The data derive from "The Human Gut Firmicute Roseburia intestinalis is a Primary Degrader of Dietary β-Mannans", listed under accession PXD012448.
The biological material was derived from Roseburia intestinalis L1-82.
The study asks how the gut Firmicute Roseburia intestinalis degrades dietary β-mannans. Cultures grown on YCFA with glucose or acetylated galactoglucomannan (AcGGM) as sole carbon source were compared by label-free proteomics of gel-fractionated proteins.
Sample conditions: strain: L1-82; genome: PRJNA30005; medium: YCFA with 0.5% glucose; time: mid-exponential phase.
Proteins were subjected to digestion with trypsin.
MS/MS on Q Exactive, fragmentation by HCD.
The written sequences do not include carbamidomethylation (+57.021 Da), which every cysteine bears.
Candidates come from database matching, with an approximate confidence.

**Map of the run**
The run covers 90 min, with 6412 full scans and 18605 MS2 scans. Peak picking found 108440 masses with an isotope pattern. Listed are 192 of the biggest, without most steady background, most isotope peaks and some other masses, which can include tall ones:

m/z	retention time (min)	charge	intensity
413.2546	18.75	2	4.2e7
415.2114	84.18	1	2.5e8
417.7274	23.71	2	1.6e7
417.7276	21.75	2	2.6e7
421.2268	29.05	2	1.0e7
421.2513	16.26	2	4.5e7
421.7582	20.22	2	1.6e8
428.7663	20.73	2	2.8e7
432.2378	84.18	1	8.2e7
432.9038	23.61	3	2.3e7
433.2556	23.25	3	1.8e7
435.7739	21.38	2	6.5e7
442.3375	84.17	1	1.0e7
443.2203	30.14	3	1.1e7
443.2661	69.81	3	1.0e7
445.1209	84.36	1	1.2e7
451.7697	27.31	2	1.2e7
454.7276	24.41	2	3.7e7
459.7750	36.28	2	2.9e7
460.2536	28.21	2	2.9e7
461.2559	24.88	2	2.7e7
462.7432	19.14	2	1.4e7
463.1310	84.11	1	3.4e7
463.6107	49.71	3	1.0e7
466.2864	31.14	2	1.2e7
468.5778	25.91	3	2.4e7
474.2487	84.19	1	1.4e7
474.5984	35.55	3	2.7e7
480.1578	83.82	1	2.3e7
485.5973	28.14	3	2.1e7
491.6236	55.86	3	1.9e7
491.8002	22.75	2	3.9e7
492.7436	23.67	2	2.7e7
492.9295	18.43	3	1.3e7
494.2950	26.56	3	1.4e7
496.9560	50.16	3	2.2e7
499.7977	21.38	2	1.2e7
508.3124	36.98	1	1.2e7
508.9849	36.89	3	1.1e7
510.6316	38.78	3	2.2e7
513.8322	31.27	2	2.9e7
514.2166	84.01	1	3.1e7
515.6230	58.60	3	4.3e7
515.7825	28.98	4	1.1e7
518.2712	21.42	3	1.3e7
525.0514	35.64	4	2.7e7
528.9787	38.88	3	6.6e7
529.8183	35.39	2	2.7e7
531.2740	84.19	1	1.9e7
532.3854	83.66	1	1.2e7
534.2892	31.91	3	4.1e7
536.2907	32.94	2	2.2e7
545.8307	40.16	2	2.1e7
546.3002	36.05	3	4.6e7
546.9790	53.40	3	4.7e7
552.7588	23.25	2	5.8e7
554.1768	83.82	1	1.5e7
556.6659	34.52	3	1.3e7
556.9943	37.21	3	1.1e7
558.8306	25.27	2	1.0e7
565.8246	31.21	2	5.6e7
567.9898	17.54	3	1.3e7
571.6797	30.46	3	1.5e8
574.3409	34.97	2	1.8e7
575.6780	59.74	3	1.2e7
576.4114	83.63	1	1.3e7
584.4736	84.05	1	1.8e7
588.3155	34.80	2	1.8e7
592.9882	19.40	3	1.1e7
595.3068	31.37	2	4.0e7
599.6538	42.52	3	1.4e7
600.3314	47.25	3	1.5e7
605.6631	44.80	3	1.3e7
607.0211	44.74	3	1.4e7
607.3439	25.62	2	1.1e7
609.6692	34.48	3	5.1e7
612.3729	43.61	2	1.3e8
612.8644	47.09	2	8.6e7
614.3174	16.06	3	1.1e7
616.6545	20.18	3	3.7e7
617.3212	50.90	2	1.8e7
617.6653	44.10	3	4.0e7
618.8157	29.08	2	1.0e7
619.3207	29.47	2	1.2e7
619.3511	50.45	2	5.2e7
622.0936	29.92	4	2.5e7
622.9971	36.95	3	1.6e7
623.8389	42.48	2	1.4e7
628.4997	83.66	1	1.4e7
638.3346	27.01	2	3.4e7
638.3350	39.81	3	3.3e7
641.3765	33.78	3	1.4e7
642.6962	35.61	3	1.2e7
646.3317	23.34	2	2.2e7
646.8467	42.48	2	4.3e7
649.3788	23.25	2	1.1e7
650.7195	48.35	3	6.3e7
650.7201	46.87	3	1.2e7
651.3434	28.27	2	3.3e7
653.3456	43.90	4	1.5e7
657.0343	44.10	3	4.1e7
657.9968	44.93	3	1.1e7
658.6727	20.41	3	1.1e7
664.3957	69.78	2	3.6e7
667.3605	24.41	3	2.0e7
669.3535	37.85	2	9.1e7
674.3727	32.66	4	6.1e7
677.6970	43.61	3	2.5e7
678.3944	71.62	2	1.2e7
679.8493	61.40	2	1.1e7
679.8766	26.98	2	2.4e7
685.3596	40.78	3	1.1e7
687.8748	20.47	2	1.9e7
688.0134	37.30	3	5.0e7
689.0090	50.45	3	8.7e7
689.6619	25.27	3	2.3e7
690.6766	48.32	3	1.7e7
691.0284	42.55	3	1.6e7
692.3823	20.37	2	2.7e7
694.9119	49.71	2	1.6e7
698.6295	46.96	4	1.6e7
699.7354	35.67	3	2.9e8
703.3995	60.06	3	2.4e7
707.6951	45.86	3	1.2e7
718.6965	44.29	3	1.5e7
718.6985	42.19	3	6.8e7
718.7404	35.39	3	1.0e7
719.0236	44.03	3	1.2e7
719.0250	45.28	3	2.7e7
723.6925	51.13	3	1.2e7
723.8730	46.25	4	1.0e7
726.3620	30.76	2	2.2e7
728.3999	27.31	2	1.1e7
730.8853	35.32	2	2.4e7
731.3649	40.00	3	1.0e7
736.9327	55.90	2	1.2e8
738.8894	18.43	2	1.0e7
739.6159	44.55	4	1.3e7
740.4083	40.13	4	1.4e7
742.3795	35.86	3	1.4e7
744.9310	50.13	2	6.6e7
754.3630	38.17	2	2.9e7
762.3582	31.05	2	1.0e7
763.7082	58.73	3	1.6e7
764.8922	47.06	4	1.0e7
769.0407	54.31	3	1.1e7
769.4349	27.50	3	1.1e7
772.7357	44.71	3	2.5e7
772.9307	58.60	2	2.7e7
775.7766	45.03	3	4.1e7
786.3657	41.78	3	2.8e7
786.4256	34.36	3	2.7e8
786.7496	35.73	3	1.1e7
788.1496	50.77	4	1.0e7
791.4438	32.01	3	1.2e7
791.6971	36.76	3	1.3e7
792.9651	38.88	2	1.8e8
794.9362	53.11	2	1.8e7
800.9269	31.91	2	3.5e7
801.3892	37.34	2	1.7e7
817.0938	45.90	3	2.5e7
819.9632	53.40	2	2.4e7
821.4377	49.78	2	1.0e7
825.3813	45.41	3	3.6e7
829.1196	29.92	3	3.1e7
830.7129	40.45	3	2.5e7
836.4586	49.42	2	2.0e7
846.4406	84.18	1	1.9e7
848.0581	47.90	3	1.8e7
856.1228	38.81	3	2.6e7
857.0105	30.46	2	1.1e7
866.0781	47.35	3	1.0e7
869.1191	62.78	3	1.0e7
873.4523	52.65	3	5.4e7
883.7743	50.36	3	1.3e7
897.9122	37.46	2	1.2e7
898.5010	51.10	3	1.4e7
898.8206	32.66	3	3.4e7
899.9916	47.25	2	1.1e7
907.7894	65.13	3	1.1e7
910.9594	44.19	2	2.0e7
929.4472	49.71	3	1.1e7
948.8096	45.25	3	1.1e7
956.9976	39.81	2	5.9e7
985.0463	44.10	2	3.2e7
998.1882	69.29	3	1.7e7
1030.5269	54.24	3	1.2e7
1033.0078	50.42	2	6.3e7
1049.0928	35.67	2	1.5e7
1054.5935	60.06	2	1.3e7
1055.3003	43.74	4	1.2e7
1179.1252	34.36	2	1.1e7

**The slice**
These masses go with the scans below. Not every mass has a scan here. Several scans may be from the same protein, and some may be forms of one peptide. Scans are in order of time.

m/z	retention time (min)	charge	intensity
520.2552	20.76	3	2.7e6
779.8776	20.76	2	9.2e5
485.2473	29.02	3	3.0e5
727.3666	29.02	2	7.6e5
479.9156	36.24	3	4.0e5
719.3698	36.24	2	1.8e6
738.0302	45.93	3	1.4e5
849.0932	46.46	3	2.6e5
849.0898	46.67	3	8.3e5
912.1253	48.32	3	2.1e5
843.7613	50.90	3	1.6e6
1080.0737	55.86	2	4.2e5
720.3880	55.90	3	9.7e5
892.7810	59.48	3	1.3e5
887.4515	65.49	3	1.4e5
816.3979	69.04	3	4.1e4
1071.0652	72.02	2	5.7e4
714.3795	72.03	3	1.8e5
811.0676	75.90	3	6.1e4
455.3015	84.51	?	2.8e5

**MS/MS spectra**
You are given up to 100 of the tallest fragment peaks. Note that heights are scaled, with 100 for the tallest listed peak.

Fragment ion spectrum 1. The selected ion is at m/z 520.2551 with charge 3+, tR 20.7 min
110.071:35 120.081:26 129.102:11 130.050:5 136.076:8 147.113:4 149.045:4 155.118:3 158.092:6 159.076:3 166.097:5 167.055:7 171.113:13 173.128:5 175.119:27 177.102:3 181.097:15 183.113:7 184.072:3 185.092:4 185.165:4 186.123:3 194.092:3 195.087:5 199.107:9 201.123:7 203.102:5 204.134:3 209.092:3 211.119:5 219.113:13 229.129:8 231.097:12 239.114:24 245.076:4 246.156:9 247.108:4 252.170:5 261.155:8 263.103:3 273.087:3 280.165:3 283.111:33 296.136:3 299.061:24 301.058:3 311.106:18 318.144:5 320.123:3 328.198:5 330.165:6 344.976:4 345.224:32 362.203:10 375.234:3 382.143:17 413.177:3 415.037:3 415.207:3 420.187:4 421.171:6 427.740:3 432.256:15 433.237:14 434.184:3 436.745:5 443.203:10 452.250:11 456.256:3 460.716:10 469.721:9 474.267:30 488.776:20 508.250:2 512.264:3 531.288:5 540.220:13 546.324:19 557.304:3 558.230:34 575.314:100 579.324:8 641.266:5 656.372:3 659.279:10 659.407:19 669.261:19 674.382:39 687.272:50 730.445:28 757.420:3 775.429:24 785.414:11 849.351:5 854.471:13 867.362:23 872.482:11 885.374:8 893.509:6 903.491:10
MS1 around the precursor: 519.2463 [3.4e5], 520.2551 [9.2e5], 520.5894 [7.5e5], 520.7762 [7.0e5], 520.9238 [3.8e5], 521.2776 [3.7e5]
Matches: {"HTGFDEPTVTEVAR": 0.99}
Peak identities: 175.119 y1, 246.156 y2, 345.224 y3, 474.267 y4, 575.314 y5, 674.382 y6, 775.429 y7, 872.482 y8, 436.745 y8 2+, 239.114 b2, 296.136 b3, 443.203 b4, 558.230 b5, 687.272 b6, 885.374 b8, 158.092 y1-NH3, 229.129 y2-NH3, 328.198 y3-NH3, 456.256 y4-H2O, 557.304 y5-H2O, 656.372 y6-H2O, 757.420 y7-H2O, 854.471 y8-H2O, 427.740 y8-H2O 2+, 540.220 b5-H2O, 669.261 b6-H2O, 867.362 b8-H2O, 434.184 b8-H2O 2+, 211.119 a2, 415.207 a4, 659.279 a6, 159.076 int(TG), 171.113 int(VA), 173.128 int(TV-CO), 181.097 int(PT-H2O), 183.113 int(TV-H2O), 199.107 int(PT), 201.123 int(TV), 203.102 int(TE-CO), 231.097 int(TE), 245.076 int(DE), 263.103 int(FD), 320.123 int(GFD), 330.165 int(VTE), 421.171 int(TGFD), 110.071 H immonium, 120.081 F immonium

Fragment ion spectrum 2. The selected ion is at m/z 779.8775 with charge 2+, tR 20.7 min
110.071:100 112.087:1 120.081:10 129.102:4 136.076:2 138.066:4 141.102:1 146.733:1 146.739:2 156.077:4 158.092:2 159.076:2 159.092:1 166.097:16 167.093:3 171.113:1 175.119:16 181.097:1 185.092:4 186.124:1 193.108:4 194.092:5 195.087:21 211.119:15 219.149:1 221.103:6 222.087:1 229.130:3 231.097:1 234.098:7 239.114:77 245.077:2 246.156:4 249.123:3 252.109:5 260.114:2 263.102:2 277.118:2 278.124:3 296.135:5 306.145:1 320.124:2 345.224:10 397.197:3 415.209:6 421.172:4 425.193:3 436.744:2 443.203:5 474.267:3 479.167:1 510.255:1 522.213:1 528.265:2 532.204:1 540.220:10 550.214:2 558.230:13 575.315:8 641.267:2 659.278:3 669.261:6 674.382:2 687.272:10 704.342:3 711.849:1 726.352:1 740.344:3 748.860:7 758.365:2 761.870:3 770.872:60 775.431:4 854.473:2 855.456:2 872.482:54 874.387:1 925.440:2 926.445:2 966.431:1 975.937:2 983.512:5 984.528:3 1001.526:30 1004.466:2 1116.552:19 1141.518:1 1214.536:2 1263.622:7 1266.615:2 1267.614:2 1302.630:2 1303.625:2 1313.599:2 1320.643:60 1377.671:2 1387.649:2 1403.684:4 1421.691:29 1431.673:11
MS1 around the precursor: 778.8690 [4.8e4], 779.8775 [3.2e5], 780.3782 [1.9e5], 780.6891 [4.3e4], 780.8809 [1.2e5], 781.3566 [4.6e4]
The same neutral mass as scan 1, in a different charge state and at about the same time. Recurring here: that scan's y2, y3, y4, y5, y6, y7, y8 and y8 2+.
Matches: {"HTGFDEPTVTEVAR": 0.99}
Peak identities: 175.119 y1, 246.156 y2, 345.224 y3, 474.267 y4, 575.315 y5, 674.382 y6, 775.431 y7, 872.482 y8, 436.744 y8 2+, 1001.526 y9, 1116.552 y10, 1263.622 y11, 1320.643 y12, 1421.691 y13, 239.114 b2, 296.135 b3, 443.203 b4, 558.230 b5, 687.272 b6, 1214.536 b11, 1313.599 b12, 158.092 y1-NH3, 229.130 y2-NH3, 854.473 y8-H2O, 855.456 y8-NH3, 983.512 y9-H2O, 1302.630 y12-H2O, 1303.625 y12-NH3, 1403.684 y13-H2O, 221.103 b2-H2O, 278.124 b3-H2O, 425.193 b4-H2O, 540.220 b5-H2O, 669.261 b6-H2O, 966.431 b9-H2O, 211.119 a2, 415.209 a4, 659.278 a6, 770.872 prec-H2O 2+, 159.076 int(TG), 171.113 int(VA), 231.097 int(TE), 245.077 int(DE), 263.102 int(FD), 306.145 int(TGF), 320.124 int(GFD), 421.172 int(TGFD), 528.265 int(PTVTE), 110.071 H immonium, 112.087 R-NH3 immonium, 120.081 F immonium

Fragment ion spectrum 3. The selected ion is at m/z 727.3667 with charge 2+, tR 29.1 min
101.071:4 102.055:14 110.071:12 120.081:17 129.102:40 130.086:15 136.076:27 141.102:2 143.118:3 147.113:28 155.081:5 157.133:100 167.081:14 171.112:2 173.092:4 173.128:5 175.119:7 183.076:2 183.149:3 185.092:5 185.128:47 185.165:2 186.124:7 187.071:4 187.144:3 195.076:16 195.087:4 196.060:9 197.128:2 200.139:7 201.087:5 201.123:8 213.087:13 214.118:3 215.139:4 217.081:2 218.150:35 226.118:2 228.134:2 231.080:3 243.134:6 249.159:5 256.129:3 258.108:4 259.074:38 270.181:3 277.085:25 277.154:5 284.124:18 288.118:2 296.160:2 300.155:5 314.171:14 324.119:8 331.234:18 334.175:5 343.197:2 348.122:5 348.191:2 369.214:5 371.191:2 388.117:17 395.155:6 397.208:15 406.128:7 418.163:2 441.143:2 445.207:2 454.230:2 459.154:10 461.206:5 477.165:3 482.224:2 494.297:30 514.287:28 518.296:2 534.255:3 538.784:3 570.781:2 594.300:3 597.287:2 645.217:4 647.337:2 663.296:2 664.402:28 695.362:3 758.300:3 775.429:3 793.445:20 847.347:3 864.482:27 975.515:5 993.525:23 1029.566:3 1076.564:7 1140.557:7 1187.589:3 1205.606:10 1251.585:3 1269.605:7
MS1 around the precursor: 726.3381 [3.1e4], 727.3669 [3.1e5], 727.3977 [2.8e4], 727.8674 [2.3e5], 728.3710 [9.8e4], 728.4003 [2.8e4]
Matches: {"AIEM(ox)EAEGIYLAK": 0.99}
Peak identities: 147.113 y1, 218.150 y2, 331.234 y3, 494.297 y4, 664.402 y6, 793.445 y7, 864.482 y8, 993.525 y9, 1140.557 y10, 570.781 y10 2+, 1269.605 y11, 185.128 b2, 314.171 b3, 461.206 b4, 847.347 b8, 129.102 y1-H2O, 130.086 y1-NH3, 200.139 y2-H2O, 201.123 y2-NH3, 775.429 y7-H2O, 975.515 y9-H2O, 1076.564 y10-CH4SO, 538.784 y10-CH4SO 2+, 1205.606 y11-CH4SO, 1251.585 y11-H2O, 296.160 b3-H2O, 397.208 b4-CH4SO, 597.287 b6-CH4SO, 157.133 a2, 695.362 prec-CH4SO 2+, 143.118 int(GI-CO), 171.112 int(GI), 173.092 int(EA-CO), 183.076 int(EA-H2O), 187.071 int(EG), 201.087 int(EA), 215.139 int(IE-CO), 243.134 int(IE), 249.159 int(IY-CO), 258.108 int(AEG), 259.074 int(EM(ox)-H2O), 277.085 int(EM(ox)), 277.154 int(IY), 300.155 int(EGI), 334.175 int(GIY), 348.122 int(M(ox)EA), 348.191 int(YLA), 371.191 int(AEGI), 388.117 int(EM(ox)E-H2O), 406.128 int(EM(ox)E), 477.165 int(EM(ox)EA), 102.055 E immonium, 136.076 Y immonium

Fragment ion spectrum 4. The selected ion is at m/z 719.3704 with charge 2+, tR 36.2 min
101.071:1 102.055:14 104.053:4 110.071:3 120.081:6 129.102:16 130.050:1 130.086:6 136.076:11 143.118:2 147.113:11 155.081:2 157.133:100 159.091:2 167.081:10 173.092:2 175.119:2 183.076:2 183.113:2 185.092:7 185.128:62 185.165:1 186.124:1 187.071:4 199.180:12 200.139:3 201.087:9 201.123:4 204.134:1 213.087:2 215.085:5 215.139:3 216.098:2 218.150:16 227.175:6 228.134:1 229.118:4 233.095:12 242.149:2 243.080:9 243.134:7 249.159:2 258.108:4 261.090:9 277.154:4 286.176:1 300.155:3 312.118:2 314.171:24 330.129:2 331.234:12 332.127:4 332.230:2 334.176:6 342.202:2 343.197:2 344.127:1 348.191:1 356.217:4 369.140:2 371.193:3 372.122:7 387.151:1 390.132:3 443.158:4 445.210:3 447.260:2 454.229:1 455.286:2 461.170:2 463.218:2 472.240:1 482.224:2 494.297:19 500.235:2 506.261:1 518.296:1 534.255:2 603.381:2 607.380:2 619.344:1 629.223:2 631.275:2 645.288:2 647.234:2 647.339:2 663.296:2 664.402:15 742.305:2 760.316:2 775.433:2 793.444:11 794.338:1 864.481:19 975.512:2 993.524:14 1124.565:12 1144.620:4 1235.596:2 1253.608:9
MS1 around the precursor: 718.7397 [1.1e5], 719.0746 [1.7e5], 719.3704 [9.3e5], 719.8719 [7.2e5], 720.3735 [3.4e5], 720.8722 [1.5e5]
Against scan 3, the neutral mass is about 15.99 Da lighter. Recurring here: that scan's y1, y2, y3, y4, y6, y7, y8 and y9. Moved by the same mass: scan 3's b4 to 445.210, y10 to 1124.565, y11 to 1253.608.
Matches: {"AIEMEAEGIYLAK": 0.99}
Peak identities: 147.113 y1, 218.150 y2, 331.234 y3, 494.297 y4, 607.380 y5, 664.402 y6, 793.444 y7, 864.481 y8, 993.524 y9, 1124.565 y10, 1253.608 y11, 185.128 b2, 314.171 b3, 445.210 b4, 645.288 b6, 129.102 y1-H2O, 130.086 y1-NH3, 200.139 y2-H2O, 201.123 y2-NH3, 775.433 y7-H2O, 975.512 y9-H2O, 1235.596 y11-H2O, 157.133 a2, 286.176 a3, 173.092 int(EA-CO), 183.076 int(EA-H2O), 187.071 int(EG), 201.087 int(EA), 215.139 int(IE-CO), 233.095 int(EM-CO), 243.080 int(EM-H2O), 243.134 int(IE), 249.159 int(IY-CO), 258.108 int(AEG), 261.090 int(EM), 277.154 int(IY), 300.155 int(EGI), 312.118 int(EAE-H2O), 330.129 int(EAE), 332.127 int(MEA), 334.176 int(GIY), 348.191 int(YLA), 371.193 int(AEGI), 372.122 int(EME-H2O), 387.151 int(EAEG), 390.132 int(EME), 447.260 int(GIYL), 461.170 int(EMEA), 463.218 int(EGIY), 102.055 E immonium, 104.053 M immonium, 136.076 Y immonium

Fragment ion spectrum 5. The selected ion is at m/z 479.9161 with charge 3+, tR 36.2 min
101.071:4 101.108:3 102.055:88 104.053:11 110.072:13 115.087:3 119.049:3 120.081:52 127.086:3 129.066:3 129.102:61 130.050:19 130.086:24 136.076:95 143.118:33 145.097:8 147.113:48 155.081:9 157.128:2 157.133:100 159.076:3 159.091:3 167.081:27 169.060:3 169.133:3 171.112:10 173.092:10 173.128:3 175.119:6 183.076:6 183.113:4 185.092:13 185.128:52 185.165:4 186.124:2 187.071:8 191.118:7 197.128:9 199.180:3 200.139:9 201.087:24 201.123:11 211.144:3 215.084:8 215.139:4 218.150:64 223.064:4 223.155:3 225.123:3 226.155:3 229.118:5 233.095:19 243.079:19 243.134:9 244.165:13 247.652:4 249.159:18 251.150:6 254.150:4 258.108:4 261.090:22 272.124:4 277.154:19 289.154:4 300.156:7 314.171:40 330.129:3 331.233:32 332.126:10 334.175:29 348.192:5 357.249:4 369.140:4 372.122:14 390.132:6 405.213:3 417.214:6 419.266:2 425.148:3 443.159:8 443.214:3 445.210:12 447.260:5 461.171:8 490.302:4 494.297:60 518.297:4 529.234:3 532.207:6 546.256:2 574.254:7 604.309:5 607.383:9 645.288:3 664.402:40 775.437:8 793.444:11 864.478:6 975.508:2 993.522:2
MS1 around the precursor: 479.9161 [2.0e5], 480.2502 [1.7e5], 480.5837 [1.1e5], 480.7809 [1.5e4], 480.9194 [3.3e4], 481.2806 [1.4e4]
Same neutral mass as scan 4, at another charge and at about the same time. Recurring here: that scan's y2, y3, y4, y5, y6, y7, y8 and y9.
Matches: {"AIEMEAEGIYLAK": 0.99}
Peak identities: 147.113 y1, 218.150 y2, 331.233 y3, 494.297 y4, 247.652 y4 2+, 607.383 y5, 664.402 y6, 793.444 y7, 864.478 y8, 993.522 y9, 185.128 b2, 314.171 b3, 445.210 b4, 574.254 b5, 645.288 b6, 129.102 y1-H2O, 130.086 y1-NH3, 200.139 y2-H2O, 201.123 y2-NH3, 775.437 y7-H2O, 975.508 y9-H2O, 157.133 a2, 417.214 a4, 546.256 a5, 143.118 int(GI-CO), 159.076 int(EG-CO), 169.060 int(EG-H2O), 171.112 int(GI), 173.092 int(EA-CO), 183.076 int(EA-H2O), 187.071 int(EG), 201.087 int(EA), 215.139 int(IE-CO), 225.123 int(IE-H2O), 233.095 int(EM-CO), 243.079 int(EM-H2O), 243.134 int(IE), 249.159 int(IY-CO), 258.108 int(AEG), 261.090 int(EM), 277.154 int(IY), 300.156 int(EGI), 330.129 int(EAE), 332.126 int(MEA), 334.175 int(GIY), 348.192 int(YLA), 372.122 int(EME-H2O), 390.132 int(EME), 447.260 int(GIYL), 461.171 int(EMEA), 101.108 K immonium, 102.055 E immonium, 104.053 M immonium, 136.076 Y immonium

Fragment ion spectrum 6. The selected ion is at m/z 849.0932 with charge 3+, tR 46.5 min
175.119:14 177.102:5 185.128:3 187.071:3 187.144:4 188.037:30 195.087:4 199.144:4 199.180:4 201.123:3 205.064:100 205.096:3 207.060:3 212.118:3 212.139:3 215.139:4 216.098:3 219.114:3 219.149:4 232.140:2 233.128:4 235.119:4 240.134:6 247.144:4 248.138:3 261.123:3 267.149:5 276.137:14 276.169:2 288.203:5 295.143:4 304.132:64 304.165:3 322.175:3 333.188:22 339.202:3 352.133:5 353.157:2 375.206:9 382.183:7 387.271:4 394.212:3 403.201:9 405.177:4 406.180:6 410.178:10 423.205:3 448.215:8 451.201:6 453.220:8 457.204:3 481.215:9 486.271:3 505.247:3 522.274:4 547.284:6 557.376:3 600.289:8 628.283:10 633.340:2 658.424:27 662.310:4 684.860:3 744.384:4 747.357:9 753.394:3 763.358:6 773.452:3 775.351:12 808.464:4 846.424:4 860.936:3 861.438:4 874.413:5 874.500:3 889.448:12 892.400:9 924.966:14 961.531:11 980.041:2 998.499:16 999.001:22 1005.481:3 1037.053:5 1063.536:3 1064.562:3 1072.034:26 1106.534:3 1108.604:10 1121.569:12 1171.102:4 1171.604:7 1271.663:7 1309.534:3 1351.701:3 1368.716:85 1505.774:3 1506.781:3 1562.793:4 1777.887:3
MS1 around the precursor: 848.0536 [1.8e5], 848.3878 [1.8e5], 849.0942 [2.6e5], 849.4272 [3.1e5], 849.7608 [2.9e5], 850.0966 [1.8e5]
Matches: {"GM(ox)VVFFAGGTGHPYFSTDTGIVLR": 0.99}
Peak identities: 175.119 y1, 288.203 y2, 387.271 y3, 557.376 y5, 658.424 y6, 773.452 y7, 874.500 y8, 961.531 y9, 1108.604 y10, 1271.663 y11, 1368.716 y12, 684.860 y12 2+, 1505.774 y13, 753.394 y13 2+, 1562.793 y14, 860.936 y16 2+, 1777.887 y17, 889.448 y17 2+, 924.966 y18 2+, 998.499 y19 2+, 1072.034 y20 2+, 1121.569 y21 2+, 1171.102 y22 2+, 205.064 b2, 304.132 b3, 403.201 b4, 744.384 y13-H2O 2+, 240.134 b3-CH4SO, 339.202 b4-CH4SO, 486.271 b5-CH4SO, 633.340 b6-CH4SO, 276.137 a3, 375.206 a4, 195.087 int(GH), 199.144 int(VV), 216.098 int(GGT), 219.114 int(FA), 219.149 int(VF-CO), 233.128 int(PY-CO), 235.119 int(HP), 247.144 int(VF), 261.123 int(PY), 267.149 int(FF-CO), 295.143 int(FF), 353.157 int(GTGH), 394.212 int(VFF), 423.205 int(FFAG), 861.438 y16 2+ M+1, 999.001 y19 2+ M+1, 1171.604 y22 2+ M+1, 1506.781 y13 M+1
Another precursor seems to contribute: STNTAFAELADGEETIETDVDTGR (3+), giving 232.140 y2, 333.188 y3, 448.215 y4, 547.284 y5, 662.310 y6, 763.358 y7, 892.400 y8, 1005.481 y9, 1106.534 y10

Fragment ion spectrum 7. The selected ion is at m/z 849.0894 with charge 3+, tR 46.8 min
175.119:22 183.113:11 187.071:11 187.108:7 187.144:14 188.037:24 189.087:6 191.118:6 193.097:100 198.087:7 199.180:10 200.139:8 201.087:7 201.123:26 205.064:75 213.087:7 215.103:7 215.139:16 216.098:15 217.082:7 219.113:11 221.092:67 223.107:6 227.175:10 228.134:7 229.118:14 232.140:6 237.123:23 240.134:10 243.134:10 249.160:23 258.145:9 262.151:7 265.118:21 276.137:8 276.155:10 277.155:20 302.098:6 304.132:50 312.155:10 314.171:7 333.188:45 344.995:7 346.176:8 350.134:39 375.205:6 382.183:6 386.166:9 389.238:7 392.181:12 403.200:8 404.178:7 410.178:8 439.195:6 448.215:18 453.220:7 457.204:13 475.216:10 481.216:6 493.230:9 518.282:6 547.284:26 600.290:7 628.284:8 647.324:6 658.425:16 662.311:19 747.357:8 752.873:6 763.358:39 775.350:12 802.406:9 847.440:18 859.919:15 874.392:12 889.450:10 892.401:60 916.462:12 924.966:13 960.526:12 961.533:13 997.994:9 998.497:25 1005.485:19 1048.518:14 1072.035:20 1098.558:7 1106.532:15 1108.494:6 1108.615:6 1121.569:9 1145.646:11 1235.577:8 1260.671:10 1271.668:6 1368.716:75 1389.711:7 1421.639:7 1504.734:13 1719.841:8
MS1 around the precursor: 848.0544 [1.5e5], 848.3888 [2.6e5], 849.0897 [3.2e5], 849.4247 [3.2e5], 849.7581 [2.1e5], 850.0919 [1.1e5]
The same precursor as scan 6 and at about the same time. Shared peaks include scan 6's y9, y11, y12, y17 2+, y18 2+, y19 2+, y20 2+ and y21 2+.
Matches: {"GM(ox)VVFFAGGTGHPYFSTDTGIVLR": 0.99}
Peak identities: 175.119 y1, 658.425 y6, 961.533 y9, 1271.668 y11, 1368.716 y12, 889.450 y17 2+, 924.966 y18 2+, 998.497 y19 2+, 1072.035 y20 2+, 1121.569 y21 2+, 205.064 b2, 304.132 b3, 403.200 b4, 240.134 b3-CH4SO, 276.137 a3, 375.205 a4, 198.087 int(GGT-H2O), 216.098 int(GGT)
Another precursor seems to contribute: STNTAFAELADGEETIETDVDTGR (3+), giving 189.087 b2, 232.140 y2, 333.188 y3, 404.178 b4, 448.215 y4, 475.216 b5, 547.284 y5, 662.311 y6, 763.358 y7, 892.401 y8, 1005.485 y9, 1106.532 y10, 1235.577 y11, 1421.639 y13

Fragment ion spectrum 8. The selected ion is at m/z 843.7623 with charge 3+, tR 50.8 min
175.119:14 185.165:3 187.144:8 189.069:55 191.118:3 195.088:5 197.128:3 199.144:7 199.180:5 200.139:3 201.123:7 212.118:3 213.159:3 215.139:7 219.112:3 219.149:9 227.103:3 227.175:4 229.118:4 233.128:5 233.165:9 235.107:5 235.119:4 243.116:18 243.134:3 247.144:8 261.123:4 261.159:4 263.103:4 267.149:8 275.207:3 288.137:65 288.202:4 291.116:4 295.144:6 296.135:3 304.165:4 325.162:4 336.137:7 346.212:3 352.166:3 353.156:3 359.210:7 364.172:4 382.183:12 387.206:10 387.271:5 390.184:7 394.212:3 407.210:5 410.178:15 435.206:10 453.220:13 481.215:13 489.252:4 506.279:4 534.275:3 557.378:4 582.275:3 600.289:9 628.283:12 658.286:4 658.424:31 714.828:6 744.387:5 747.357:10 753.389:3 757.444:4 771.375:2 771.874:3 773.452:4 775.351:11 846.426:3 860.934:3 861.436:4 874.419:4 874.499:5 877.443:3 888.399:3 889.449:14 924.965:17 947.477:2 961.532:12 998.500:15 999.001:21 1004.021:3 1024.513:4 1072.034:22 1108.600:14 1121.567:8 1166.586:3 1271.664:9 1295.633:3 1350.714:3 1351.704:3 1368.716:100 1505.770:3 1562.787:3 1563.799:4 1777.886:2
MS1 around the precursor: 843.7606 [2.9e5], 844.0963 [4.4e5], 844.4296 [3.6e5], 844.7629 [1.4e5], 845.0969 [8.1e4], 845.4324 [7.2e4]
Relative to scan 7, the neutral mass is about 15.98 Da lighter. Recurring here: scan 7's y9, y11, y12, y17 2+, y18 2+, y19 2+, y20 2+ and y21 2+.
Matches: {"GMVVFFAGGTGHPYFSTDTGIVLR": 0.99}
Peak identities: 175.119 y1, 288.202 y2, 387.271 y3, 557.378 y5, 658.424 y6, 773.452 y7, 874.499 y8, 961.532 y9, 1108.600 y10, 1271.664 y11, 1368.716 y12, 1505.770 y13, 753.389 y13 2+, 1562.787 y14, 860.934 y16 2+, 1777.886 y17, 889.449 y17 2+, 924.965 y18 2+, 998.500 y19 2+, 1072.034 y20 2+, 1121.567 y21 2+, 189.069 b2, 288.137 b3, 387.206 b4, 534.275 b5, 1350.714 y12-H2O, 744.387 y13-H2O 2+, 359.210 a4, 506.279 a5, 185.165 int(IV-CO), 191.118 int(FA-CO), 195.088 int(GH), 199.144 int(VV), 213.159 int(IV), 219.112 int(FA), 219.149 int(VF-CO), 233.128 int(PY-CO), 235.107 int(FS), 235.119 int(HP), 247.144 int(VF), 261.123 int(PY), 267.149 int(FF-CO), 295.144 int(FF), 296.135 int(TGH), 346.212 int(VVF), 353.156 int(GTGH), 394.212 int(VFF), 861.436 y16 2+ M+1, 999.001 y19 2+ M+1, 1563.799 y14 M+1

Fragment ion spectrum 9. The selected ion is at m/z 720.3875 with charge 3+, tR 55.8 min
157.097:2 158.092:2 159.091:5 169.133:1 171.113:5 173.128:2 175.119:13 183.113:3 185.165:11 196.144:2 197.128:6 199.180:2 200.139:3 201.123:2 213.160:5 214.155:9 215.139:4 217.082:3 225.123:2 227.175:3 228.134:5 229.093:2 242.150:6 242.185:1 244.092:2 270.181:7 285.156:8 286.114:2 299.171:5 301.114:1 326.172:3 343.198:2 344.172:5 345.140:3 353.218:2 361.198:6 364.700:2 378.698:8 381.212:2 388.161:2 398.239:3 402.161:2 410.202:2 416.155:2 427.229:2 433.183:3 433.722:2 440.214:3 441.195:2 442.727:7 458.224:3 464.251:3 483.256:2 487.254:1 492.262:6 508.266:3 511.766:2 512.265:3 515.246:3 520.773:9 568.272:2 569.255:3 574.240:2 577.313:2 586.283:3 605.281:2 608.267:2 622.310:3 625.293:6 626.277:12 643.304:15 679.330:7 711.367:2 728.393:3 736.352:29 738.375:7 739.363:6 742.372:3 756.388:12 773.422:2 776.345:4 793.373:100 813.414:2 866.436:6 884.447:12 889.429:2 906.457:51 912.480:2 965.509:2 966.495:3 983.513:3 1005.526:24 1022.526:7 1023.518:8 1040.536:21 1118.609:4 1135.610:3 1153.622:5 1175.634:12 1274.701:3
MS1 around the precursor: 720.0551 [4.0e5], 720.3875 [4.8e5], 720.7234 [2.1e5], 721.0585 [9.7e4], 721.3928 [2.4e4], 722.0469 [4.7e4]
Matches: {"QITDQGIQVGIVIGGGNFWR picked at isotope +1": 0.99}
Peak identities: 175.119 y1, 361.198 y2, 508.266 y3, 622.310 y4, 679.330 y5, 736.352 y6, 793.373 y7, 906.457 y8, 1005.526 y9, 1118.609 y10, 1175.634 y11, 1274.701 y12, 242.150 b2, 343.198 b3, 458.224 b4, 586.283 b5, 643.304 b6, 756.388 b7, 884.447 b8, 983.513 b9, 1040.536 b10, 1153.622 b11, 158.092 y1-NH3, 344.172 y2-NH3, 605.281 y4-NH3, 776.345 y7-NH3, 889.429 y8-NH3, 225.123 b2-NH3, 326.172 b3-NH3, 440.214 b4-H2O, 441.195 b4-NH3, 568.272 b5-H2O, 569.255 b5-NH3, 625.293 b6-H2O, 626.277 b6-NH3, 738.375 b7-H2O, 739.363 b7-NH3, 866.436 b8-H2O, 965.509 b9-H2O, 966.495 b9-NH3, 1022.526 b10-H2O, 1023.518 b10-NH3, 1135.610 b11-H2O, 214.155 a2, 728.393 a7, 157.097 int(VG), 171.113 int(GI), 185.165 int(IV-CO), 197.128 int(IT-H2O), 200.139 int(QV-CO), 213.160 int(IV), 215.139 int(IT), 217.082 int(TD), 228.134 int(QV), 229.093 int(GGN), 244.092 int(DQ), 270.181 int(VGI), 285.156 int(QVG), 286.114 int(GGGN), 299.171 int(QGI), 301.114 int(DQG), 345.140 int(TDQ), 398.239 int(GIQV), 402.161 int(TDQG), 427.229 int(QGIQ), 159.091 W immonium

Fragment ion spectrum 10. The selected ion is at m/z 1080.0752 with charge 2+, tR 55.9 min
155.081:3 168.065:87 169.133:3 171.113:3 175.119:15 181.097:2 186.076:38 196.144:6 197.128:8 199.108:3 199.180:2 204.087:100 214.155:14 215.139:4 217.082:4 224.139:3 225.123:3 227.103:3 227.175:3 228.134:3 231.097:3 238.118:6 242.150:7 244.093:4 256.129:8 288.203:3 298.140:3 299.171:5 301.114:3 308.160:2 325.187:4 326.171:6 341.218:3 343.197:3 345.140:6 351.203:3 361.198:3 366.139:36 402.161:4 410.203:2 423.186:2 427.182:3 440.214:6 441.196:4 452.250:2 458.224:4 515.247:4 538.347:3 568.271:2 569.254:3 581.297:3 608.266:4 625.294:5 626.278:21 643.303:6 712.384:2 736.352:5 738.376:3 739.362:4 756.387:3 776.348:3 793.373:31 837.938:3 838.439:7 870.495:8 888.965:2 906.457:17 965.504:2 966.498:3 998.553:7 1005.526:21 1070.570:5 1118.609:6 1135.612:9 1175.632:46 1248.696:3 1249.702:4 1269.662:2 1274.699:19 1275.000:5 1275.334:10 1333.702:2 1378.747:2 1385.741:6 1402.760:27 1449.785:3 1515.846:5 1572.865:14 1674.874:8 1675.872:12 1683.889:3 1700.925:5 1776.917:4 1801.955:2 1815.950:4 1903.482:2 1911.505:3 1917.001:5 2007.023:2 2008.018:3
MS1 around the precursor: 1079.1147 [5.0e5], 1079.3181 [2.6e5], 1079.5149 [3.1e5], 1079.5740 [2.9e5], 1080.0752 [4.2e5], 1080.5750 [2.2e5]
Matches: {"QITDQGIQVGIVIGGGNFWR picked at isotope +1": 0.99}
Peak identities: 175.119 y1, 361.198 y2, 736.352 y6, 793.373 y7, 906.457 y8, 1005.526 y9, 1118.609 y10, 1175.632 y11, 1274.699 y12, 1402.760 y13, 1515.846 y14, 1572.865 y15, 1700.925 y16, 1815.950 y17, 1917.001 y18, 242.150 b2, 343.197 b3, 458.224 b4, 643.303 b6, 756.387 b7, 776.348 y7-NH3, 1385.741 y13-NH3, 1683.889 y16-NH3, 224.139 b2-H2O, 225.123 b2-NH3, 325.187 b3-H2O, 326.171 b3-NH3, 440.214 b4-H2O, 441.196 b4-NH3, 568.271 b5-H2O, 569.254 b5-NH3, 625.294 b6-H2O, 626.278 b6-NH3, 738.376 b7-H2O, 739.362 b7-NH3, 965.504 b9-H2O, 966.498 b9-NH3, 1135.612 b11-H2O, 214.155 a2, 1070.570 prec-H2O 2+, 171.113 int(GI), 197.128 int(IT-H2O), 215.139 int(IT), 217.082 int(TD), 228.134 int(QV), 244.093 int(DQ), 299.171 int(QGI), 301.114 int(DQG), 341.218 int(IQV), 345.140 int(TDQ), 402.161 int(TDQG)

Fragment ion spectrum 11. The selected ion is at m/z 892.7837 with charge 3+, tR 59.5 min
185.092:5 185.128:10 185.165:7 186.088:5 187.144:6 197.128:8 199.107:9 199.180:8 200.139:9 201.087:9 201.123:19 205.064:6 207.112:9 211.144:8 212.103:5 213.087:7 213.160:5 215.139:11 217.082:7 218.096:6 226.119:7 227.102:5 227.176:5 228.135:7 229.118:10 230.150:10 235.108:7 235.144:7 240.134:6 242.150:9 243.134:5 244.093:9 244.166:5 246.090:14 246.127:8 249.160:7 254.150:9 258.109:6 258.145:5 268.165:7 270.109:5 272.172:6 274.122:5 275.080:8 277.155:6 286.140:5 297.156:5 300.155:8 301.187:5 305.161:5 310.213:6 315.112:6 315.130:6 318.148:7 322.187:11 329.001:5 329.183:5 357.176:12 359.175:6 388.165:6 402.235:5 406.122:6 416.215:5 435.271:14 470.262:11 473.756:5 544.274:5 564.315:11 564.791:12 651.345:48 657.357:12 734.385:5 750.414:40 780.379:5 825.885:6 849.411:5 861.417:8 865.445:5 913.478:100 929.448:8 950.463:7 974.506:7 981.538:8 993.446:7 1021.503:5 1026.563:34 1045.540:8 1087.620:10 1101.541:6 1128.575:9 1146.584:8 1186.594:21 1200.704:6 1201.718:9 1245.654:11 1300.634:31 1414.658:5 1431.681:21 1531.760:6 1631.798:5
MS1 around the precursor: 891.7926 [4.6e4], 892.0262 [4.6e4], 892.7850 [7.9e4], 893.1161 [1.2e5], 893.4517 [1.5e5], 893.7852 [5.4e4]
Matches: {"TKADQIGM(ox)LATVMNCIYVSEIFR": 0.99}
Peak identities: 322.187 y2, 435.271 y3, 564.315 y4, 651.345 y5, 750.414 y6, 913.478 y7, 1026.563 y8, 1186.594 y9, 1300.634 y10, 1431.681 y11, 1631.798 y13, 230.150 b2, 301.187 b3, 416.215 b4, 544.274 b5, 657.357 b6, 329.183 b6 2+, 861.417 b8, 974.506 b9, 1045.540 b10, 1146.584 b11, 1245.654 b12, 825.885 b15 2+, 305.161 y2-NH3, 1414.658 y11-NH3, 981.538 b10-CH4SO, 1128.575 b11-H2O, 564.791 b11-H2O 2+, 185.128 int(LA), 200.139 int(KA), 201.123 int(TV), 205.064 int(GM(ox)), 215.139 int(EI-CO), 217.082 int(SE), 218.096 int(MN-CO), 242.150 int(QI), 243.134 int(EI), 244.093 int(DQ), 246.090 int(MN), 246.127 int(CI-CO), 249.160 int(IY-CO), 274.122 int(CI), 275.080 int(NC), 277.155 int(IY), 315.130 int(ADQ), 318.148 int(IGM(ox)), 357.176 int(DQI), 388.165 int(NCI), 406.122 int(MNC)

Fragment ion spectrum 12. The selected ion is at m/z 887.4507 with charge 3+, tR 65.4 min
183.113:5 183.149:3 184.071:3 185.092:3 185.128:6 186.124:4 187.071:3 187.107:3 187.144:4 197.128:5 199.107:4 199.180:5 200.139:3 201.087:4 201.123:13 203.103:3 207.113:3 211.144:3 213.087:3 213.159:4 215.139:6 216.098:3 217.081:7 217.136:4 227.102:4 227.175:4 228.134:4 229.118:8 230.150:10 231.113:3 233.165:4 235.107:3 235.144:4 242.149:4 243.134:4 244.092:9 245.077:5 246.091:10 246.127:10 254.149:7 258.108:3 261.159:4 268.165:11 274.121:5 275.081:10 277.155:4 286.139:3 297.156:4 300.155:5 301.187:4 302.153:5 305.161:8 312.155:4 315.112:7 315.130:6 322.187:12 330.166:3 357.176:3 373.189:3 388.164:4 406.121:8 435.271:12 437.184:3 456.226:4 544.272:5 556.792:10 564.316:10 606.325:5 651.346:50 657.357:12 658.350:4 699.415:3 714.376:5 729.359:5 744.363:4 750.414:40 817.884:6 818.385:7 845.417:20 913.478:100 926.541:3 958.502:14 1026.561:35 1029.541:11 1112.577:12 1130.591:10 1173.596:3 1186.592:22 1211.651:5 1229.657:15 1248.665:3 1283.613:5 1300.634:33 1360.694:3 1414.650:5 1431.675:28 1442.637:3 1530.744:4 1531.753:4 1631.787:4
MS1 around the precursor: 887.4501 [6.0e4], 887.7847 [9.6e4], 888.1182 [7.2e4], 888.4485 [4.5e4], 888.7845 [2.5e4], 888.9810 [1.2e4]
Compared with scan 11, this peptide measures about 16.00 Da lighter. Shared peaks include scan 11's y5, y6, y7, y8, y9, y10, y11 and y13. Shifted by that mass: scan 11's b8 to 845.417, b9 to 958.502, b10 to 1029.541, b11 to 1130.591, b12 to 1229.657.
Matches: {"TKADQIGMLATVMNCIYVSEIFR": 0.99}
Peak identities: 322.187 y2, 435.271 y3, 564.316 y4, 651.346 y5, 750.414 y6, 913.478 y7, 1026.561 y8, 1186.592 y9, 1300.634 y10, 1431.675 y11, 1530.744 y12, 1631.787 y13, 230.150 b2, 301.187 b3, 544.272 b5, 657.357 b6, 714.376 b7, 845.417 b8, 958.502 b9, 1029.541 b10, 1130.591 b11, 1229.657 b12, 1360.694 b13, 817.884 b15 2+, 305.161 y2-NH3, 1283.613 y10-NH3, 1414.650 y11-NH3, 1112.577 b11-H2O, 556.792 b11-H2O 2+, 1211.651 b12-H2O, 606.325 b12-H2O 2+, 729.359 b14-NH3 2+, 183.113 int(TV-H2O), 185.128 int(LA), 187.071 int(AD), 187.107 int(VS), 200.139 int(KA), 201.123 int(TV), 215.139 int(EI-CO), 216.098 int(DQ-CO), 217.081 int(SE), 233.165 int(IF-CO), 242.149 int(QI), 243.134 int(EI), 244.092 int(DQ), 246.091 int(MN), 246.127 int(CI-CO), 261.159 int(IF), 274.121 int(CI), 275.081 int(NC), 277.155 int(IY), 302.153 int(IGM), 312.155 int(SEI-H2O), 315.130 int(ADQ), 330.166 int(SEI), 357.176 int(DQI), 373.189 int(GMLA), 388.164 int(NCI), 406.121 int(MNC), 437.184 int(CIY), 818.385 b15 2+ M+1, 1531.753 y12 M+1

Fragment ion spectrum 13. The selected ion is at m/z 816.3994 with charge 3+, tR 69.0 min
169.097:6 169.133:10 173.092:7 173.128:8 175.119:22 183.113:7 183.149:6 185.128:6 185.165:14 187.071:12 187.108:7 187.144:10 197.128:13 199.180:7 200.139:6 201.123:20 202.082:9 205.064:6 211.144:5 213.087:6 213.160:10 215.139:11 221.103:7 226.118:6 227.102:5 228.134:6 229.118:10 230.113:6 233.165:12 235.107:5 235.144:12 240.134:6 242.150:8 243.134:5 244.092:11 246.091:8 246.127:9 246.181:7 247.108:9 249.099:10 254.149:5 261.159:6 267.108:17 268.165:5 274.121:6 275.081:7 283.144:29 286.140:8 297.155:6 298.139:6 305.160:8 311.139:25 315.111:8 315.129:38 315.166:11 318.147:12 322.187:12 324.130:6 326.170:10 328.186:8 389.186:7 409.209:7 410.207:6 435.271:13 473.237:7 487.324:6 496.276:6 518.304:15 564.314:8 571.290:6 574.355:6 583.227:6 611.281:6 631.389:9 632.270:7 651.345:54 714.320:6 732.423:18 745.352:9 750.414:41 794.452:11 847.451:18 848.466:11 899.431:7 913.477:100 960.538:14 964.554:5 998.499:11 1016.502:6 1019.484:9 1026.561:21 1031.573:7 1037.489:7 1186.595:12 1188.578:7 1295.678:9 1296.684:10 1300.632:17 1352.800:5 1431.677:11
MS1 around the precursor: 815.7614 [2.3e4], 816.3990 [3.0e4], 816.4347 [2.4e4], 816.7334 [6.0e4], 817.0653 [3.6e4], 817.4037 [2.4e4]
Relative to scan 11, this peptide measures about 229.15 Da lighter. Shared peaks include scan 11's y4, y5, y6, y7, y8, y9, y10 and y11. Shifted by that mass: scan 11's b5 to 315.129 (b3 here), b8 to 632.270 (b6 here), b9 to 745.352 (b7 here), b12 to 1016.502 (b10 here).
Matches: {"ADQIGM(ox)LATVMNCIYVSEIFR": 0.99}
Peak identities: 175.119 y1, 322.187 y2, 435.271 y3, 564.314 y4, 651.345 y5, 750.414 y6, 913.477 y7, 1026.561 y8, 1186.595 y9, 1300.632 y10, 1431.677 y11, 1188.578 y20 2+, 187.071 b2, 315.129 b3, 632.270 b6, 745.352 b7, 1016.502 b10, 305.160 y2-NH3, 410.207 b4-H2O, 899.431 b9-H2O, 998.499 b10-H2O, 318.147 int(IGM(ox)), 389.186 int(GM(ox)LA)
Another precursor seems to contribute: YFVSNPVETIYTALDGTSNILK (3+), giving 311.139 b2, 487.324 y4, 574.355 y5, 611.281 b5, 732.423 y7, 847.451 y8, 960.538 y9, 1031.573 y10, 1037.489 b9, 1295.678 y12

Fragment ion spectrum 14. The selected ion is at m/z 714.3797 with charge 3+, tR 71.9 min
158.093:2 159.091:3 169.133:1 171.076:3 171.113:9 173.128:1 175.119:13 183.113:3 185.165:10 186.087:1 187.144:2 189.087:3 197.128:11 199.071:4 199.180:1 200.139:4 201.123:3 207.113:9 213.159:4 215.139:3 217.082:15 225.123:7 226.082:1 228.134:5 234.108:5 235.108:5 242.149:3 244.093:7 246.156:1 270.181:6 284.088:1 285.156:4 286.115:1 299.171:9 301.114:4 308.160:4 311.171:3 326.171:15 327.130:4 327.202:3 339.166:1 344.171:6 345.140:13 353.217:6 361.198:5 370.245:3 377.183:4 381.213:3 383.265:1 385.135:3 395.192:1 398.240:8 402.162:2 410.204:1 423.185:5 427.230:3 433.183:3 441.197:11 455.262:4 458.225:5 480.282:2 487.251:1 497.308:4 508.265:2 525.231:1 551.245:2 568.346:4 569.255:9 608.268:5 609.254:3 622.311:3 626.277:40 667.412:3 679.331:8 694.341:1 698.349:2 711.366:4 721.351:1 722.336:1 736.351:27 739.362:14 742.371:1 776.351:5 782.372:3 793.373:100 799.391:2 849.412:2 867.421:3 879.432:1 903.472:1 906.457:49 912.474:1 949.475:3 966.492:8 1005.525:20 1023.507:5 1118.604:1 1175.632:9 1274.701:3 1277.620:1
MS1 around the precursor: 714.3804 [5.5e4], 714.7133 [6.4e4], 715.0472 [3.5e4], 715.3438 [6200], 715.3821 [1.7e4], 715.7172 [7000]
Matches: {"(pyro)-QITDQGIQVGIVIGGGNFWR": 0.99}
Peak identities: 175.119 y1, 361.198 y2, 508.265 y3, 622.311 y4, 679.331 y5, 736.351 y6, 793.373 y7, 906.457 y8, 1005.525 y9, 1118.604 y10, 1175.632 y11, 1274.701 y12, 225.123 b2, 326.171 b3, 441.197 b4, 569.255 b5, 626.277 b6, 739.362 b7, 867.421 b8, 966.492 b9, 1023.507 b10, 158.093 y1-NH3, 344.171 y2-NH3, 776.351 y7-NH3, 207.113 b2-H2O, 308.160 b3-H2O, 423.185 b4-H2O, 551.245 b5-H2O, 608.268 b6-H2O, 609.254 b6-NH3, 721.351 b7-H2O, 722.336 b7-NH3, 849.412 b8-H2O, 197.128 a2, 711.366 a7, 171.113 int(GI), 185.165 int(IV-CO), 186.087 int(QG), 187.144 int(IT-CO), 189.087 int(TD-CO), 199.071 int(TD-H2O), 200.139 int(QV-CO), 213.159 int(IV), 215.139 int(IT), 217.082 int(TD), 228.134 int(QV), 242.149 int(IQ), 244.093 int(DQ), 270.181 int(VGI), 285.156 int(QVG), 286.115 int(GGGN), 299.171 int(QGI), 301.114 int(DQG), 327.130 int(TDQ-H2O), 327.202 int(VIGG), 345.140 int(TDQ), 383.265 int(GIVI), 398.240 int(GIQV), 402.162 int(TDQG), 427.230 int(QGIQ), 458.225 int(ITDQ), 159.091 W immonium

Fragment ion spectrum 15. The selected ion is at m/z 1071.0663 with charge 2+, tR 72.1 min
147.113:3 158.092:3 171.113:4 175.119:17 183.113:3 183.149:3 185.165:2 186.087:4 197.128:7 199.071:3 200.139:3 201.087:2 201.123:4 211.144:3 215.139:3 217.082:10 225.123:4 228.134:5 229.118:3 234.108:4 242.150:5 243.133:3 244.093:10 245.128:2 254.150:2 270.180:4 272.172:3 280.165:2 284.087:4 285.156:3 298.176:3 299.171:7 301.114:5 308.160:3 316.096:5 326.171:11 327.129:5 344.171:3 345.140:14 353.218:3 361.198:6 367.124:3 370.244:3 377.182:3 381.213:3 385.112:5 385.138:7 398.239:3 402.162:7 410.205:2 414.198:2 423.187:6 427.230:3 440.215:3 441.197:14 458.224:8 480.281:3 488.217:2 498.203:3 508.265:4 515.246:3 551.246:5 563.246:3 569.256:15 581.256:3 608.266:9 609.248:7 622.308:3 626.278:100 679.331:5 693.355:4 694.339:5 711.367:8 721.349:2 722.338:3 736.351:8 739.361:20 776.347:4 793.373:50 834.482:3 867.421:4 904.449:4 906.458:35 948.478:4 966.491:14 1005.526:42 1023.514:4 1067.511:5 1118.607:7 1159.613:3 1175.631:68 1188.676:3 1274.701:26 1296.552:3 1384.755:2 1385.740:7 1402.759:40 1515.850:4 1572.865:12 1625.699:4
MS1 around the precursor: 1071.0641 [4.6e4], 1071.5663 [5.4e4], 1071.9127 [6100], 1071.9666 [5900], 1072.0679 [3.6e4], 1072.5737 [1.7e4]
Same neutral mass as scan 14, at another charge and at about the same time. Recurring here: that scan's y5, y6, y7, y8, y9, y10, y11 and y12.
Matches: {"(pyro)-QITDQGIQVGIVIGGGNFWR": 0.99}
Peak identities: 175.119 y1, 361.198 y2, 508.265 y3, 622.308 y4, 679.331 y5, 736.351 y6, 793.373 y7, 906.458 y8, 1005.526 y9, 1118.607 y10, 1175.631 y11, 1274.701 y12, 1402.759 y13, 1515.850 y14, 1572.865 y15, 225.123 b2, 326.171 b3, 441.197 b4, 569.256 b5, 626.278 b6, 739.361 b7, 867.421 b8, 966.491 b9, 1023.514 b10, 158.092 y1-NH3, 344.171 y2-NH3, 776.347 y7-NH3, 1385.740 y13-NH3, 308.160 b3-H2O, 423.187 b4-H2O, 551.246 b5-H2O, 608.266 b6-H2O, 609.248 b6-NH3, 721.349 b7-H2O, 722.338 b7-NH3, 948.478 b9-H2O, 197.128 a2, 298.176 a3, 711.367 a7, 171.113 int(GI), 186.087 int(QG), 199.071 int(TD-H2O), 200.139 int(QV-CO), 215.139 int(IT), 217.082 int(TD), 228.134 int(QV), 242.150 int(IQ), 244.093 int(DQ), 270.180 int(VGI), 285.156 int(QVG), 299.171 int(QGI), 301.114 int(DQG), 327.129 int(TDQ-H2O), 345.140 int(TDQ), 398.239 int(GIQV), 402.162 int(TDQG), 414.198 int(DQGI), 427.230 int(QGIQ), 458.224 int(ITDQ)

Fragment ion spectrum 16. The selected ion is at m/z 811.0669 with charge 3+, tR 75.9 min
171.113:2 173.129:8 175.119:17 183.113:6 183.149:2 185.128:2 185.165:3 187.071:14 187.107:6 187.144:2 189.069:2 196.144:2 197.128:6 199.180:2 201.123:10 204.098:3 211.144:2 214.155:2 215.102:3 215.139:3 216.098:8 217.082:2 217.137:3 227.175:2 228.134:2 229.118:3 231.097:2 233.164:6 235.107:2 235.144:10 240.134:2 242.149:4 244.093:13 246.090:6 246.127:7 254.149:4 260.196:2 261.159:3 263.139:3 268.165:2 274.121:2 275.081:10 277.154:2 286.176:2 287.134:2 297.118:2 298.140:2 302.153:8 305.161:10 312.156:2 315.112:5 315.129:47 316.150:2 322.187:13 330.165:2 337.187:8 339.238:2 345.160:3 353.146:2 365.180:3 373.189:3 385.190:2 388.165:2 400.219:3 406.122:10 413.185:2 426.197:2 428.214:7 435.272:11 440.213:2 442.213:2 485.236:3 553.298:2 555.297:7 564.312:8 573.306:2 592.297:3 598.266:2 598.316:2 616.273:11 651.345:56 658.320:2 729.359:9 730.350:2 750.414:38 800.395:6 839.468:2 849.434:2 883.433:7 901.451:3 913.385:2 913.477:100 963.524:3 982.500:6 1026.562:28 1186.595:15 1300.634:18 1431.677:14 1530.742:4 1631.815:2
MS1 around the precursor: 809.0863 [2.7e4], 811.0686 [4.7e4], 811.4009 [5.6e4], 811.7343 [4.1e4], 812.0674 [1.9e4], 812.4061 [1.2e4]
Relative to scan 13, the neutral mass is about 16.00 Da lighter. Shared peaks include scan 13's y4, y5, y6, y7, y8, y9, y10 and y11. Moved by the same mass: that scan's b6 to 616.273, b7 to 729.359.
Matches: {"ADQIGMLATVMNCIYVSEIFR": 0.99}
Peak identities: 175.119 y1, 322.187 y2, 435.272 y3, 564.312 y4, 651.345 y5, 750.414 y6, 913.477 y7, 1026.562 y8, 1186.595 y9, 1300.634 y10, 1431.677 y11, 1530.742 y12, 187.071 b2, 315.129 b3, 428.214 b4, 485.236 b5, 616.273 b6, 729.359 b7, 800.395 b8, 901.451 b9, 305.161 y2-NH3, 297.118 b3-H2O, 598.266 b6-H2O, 883.433 b9-H2O, 982.500 b10-H2O, 287.134 a3, 400.219 a4, 171.113 int(IG), 173.129 int(TV-CO), 183.113 int(TV-H2O), 185.128 int(LA), 187.107 int(VS), 189.069 int(GM), 201.123 int(TV), 214.155 int(QI-CO), 216.098 int(DQ-CO), 217.082 int(SE), 233.164 int(IF-CO), 235.144 int(YV-CO), 242.149 int(QI), 244.093 int(DQ), 246.090 int(MN), 246.127 int(CI-CO), 261.159 int(IF), 263.139 int(YV), 268.165 int(LAT-H2O), 274.121 int(CI), 275.081 int(NC), 277.154 int(IY), 286.176 int(LAT), 298.140 int(VSE-H2O), 302.153 int(IGM), 312.156 int(SEI-H2O), 316.150 int(VSE), 330.165 int(SEI), 345.160 int(VMN), 373.189 int(GMLA), 388.165 int(NCI), 406.122 int(MNC)

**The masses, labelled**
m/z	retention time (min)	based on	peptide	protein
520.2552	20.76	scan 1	HTGFDEPTVTEVAR	pyrH
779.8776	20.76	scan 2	HTGFDEPTVTEVAR	pyrH
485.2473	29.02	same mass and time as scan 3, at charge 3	AIEM(ox)EAEGIYLAK	pyrH
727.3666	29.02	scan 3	AIEM(ox)EAEGIYLAK	pyrH
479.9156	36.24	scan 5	AIEMEAEGIYLAK	pyrH
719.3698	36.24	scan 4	AIEMEAEGIYLAK	pyrH
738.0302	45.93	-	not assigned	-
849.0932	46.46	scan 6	GM(ox)VVFFAGGTGHPYFSTDTGIVLR	pyrH
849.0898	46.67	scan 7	GM(ox)VVFFAGGTGHPYFSTDTGIVLR	pyrH
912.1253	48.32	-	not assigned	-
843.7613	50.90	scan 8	GMVVFFAGGTGHPYFSTDTGIVLR	pyrH
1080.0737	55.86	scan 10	QITDQGIQVGIVIGGGNFWR picked at isotope +1	pyrH
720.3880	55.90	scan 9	QITDQGIQVGIVIGGGNFWR picked at isotope +1	pyrH
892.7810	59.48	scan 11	TKADQIGM(ox)LATVMNCIYVSEIFR	pyrH
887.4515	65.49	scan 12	TKADQIGMLATVMNCIYVSEIFR	pyrH
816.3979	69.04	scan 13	ADQIGM(ox)LATVMNCIYVSEIFR	pyrH
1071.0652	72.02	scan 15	(pyro)-QITDQGIQVGIVIGGGNFWR	pyrH
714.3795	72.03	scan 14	(pyro)-QITDQGIQVGIVIGGGNFWR	pyrH
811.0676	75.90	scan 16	ADQIGMLATVMNCIYVSEIFR	pyrH
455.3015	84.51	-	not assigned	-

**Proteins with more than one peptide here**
- Scans 1, 2, 3, 4, 5, 6, 7, 8, 9, 10, 11, 12, 13, 14, 15 and 16: 6 peptides of Uridylate kinase (pyrH, C7GFX5). These scans cover residues 18-31, 35-54, 64-86 and 119-155 of its 231 residues.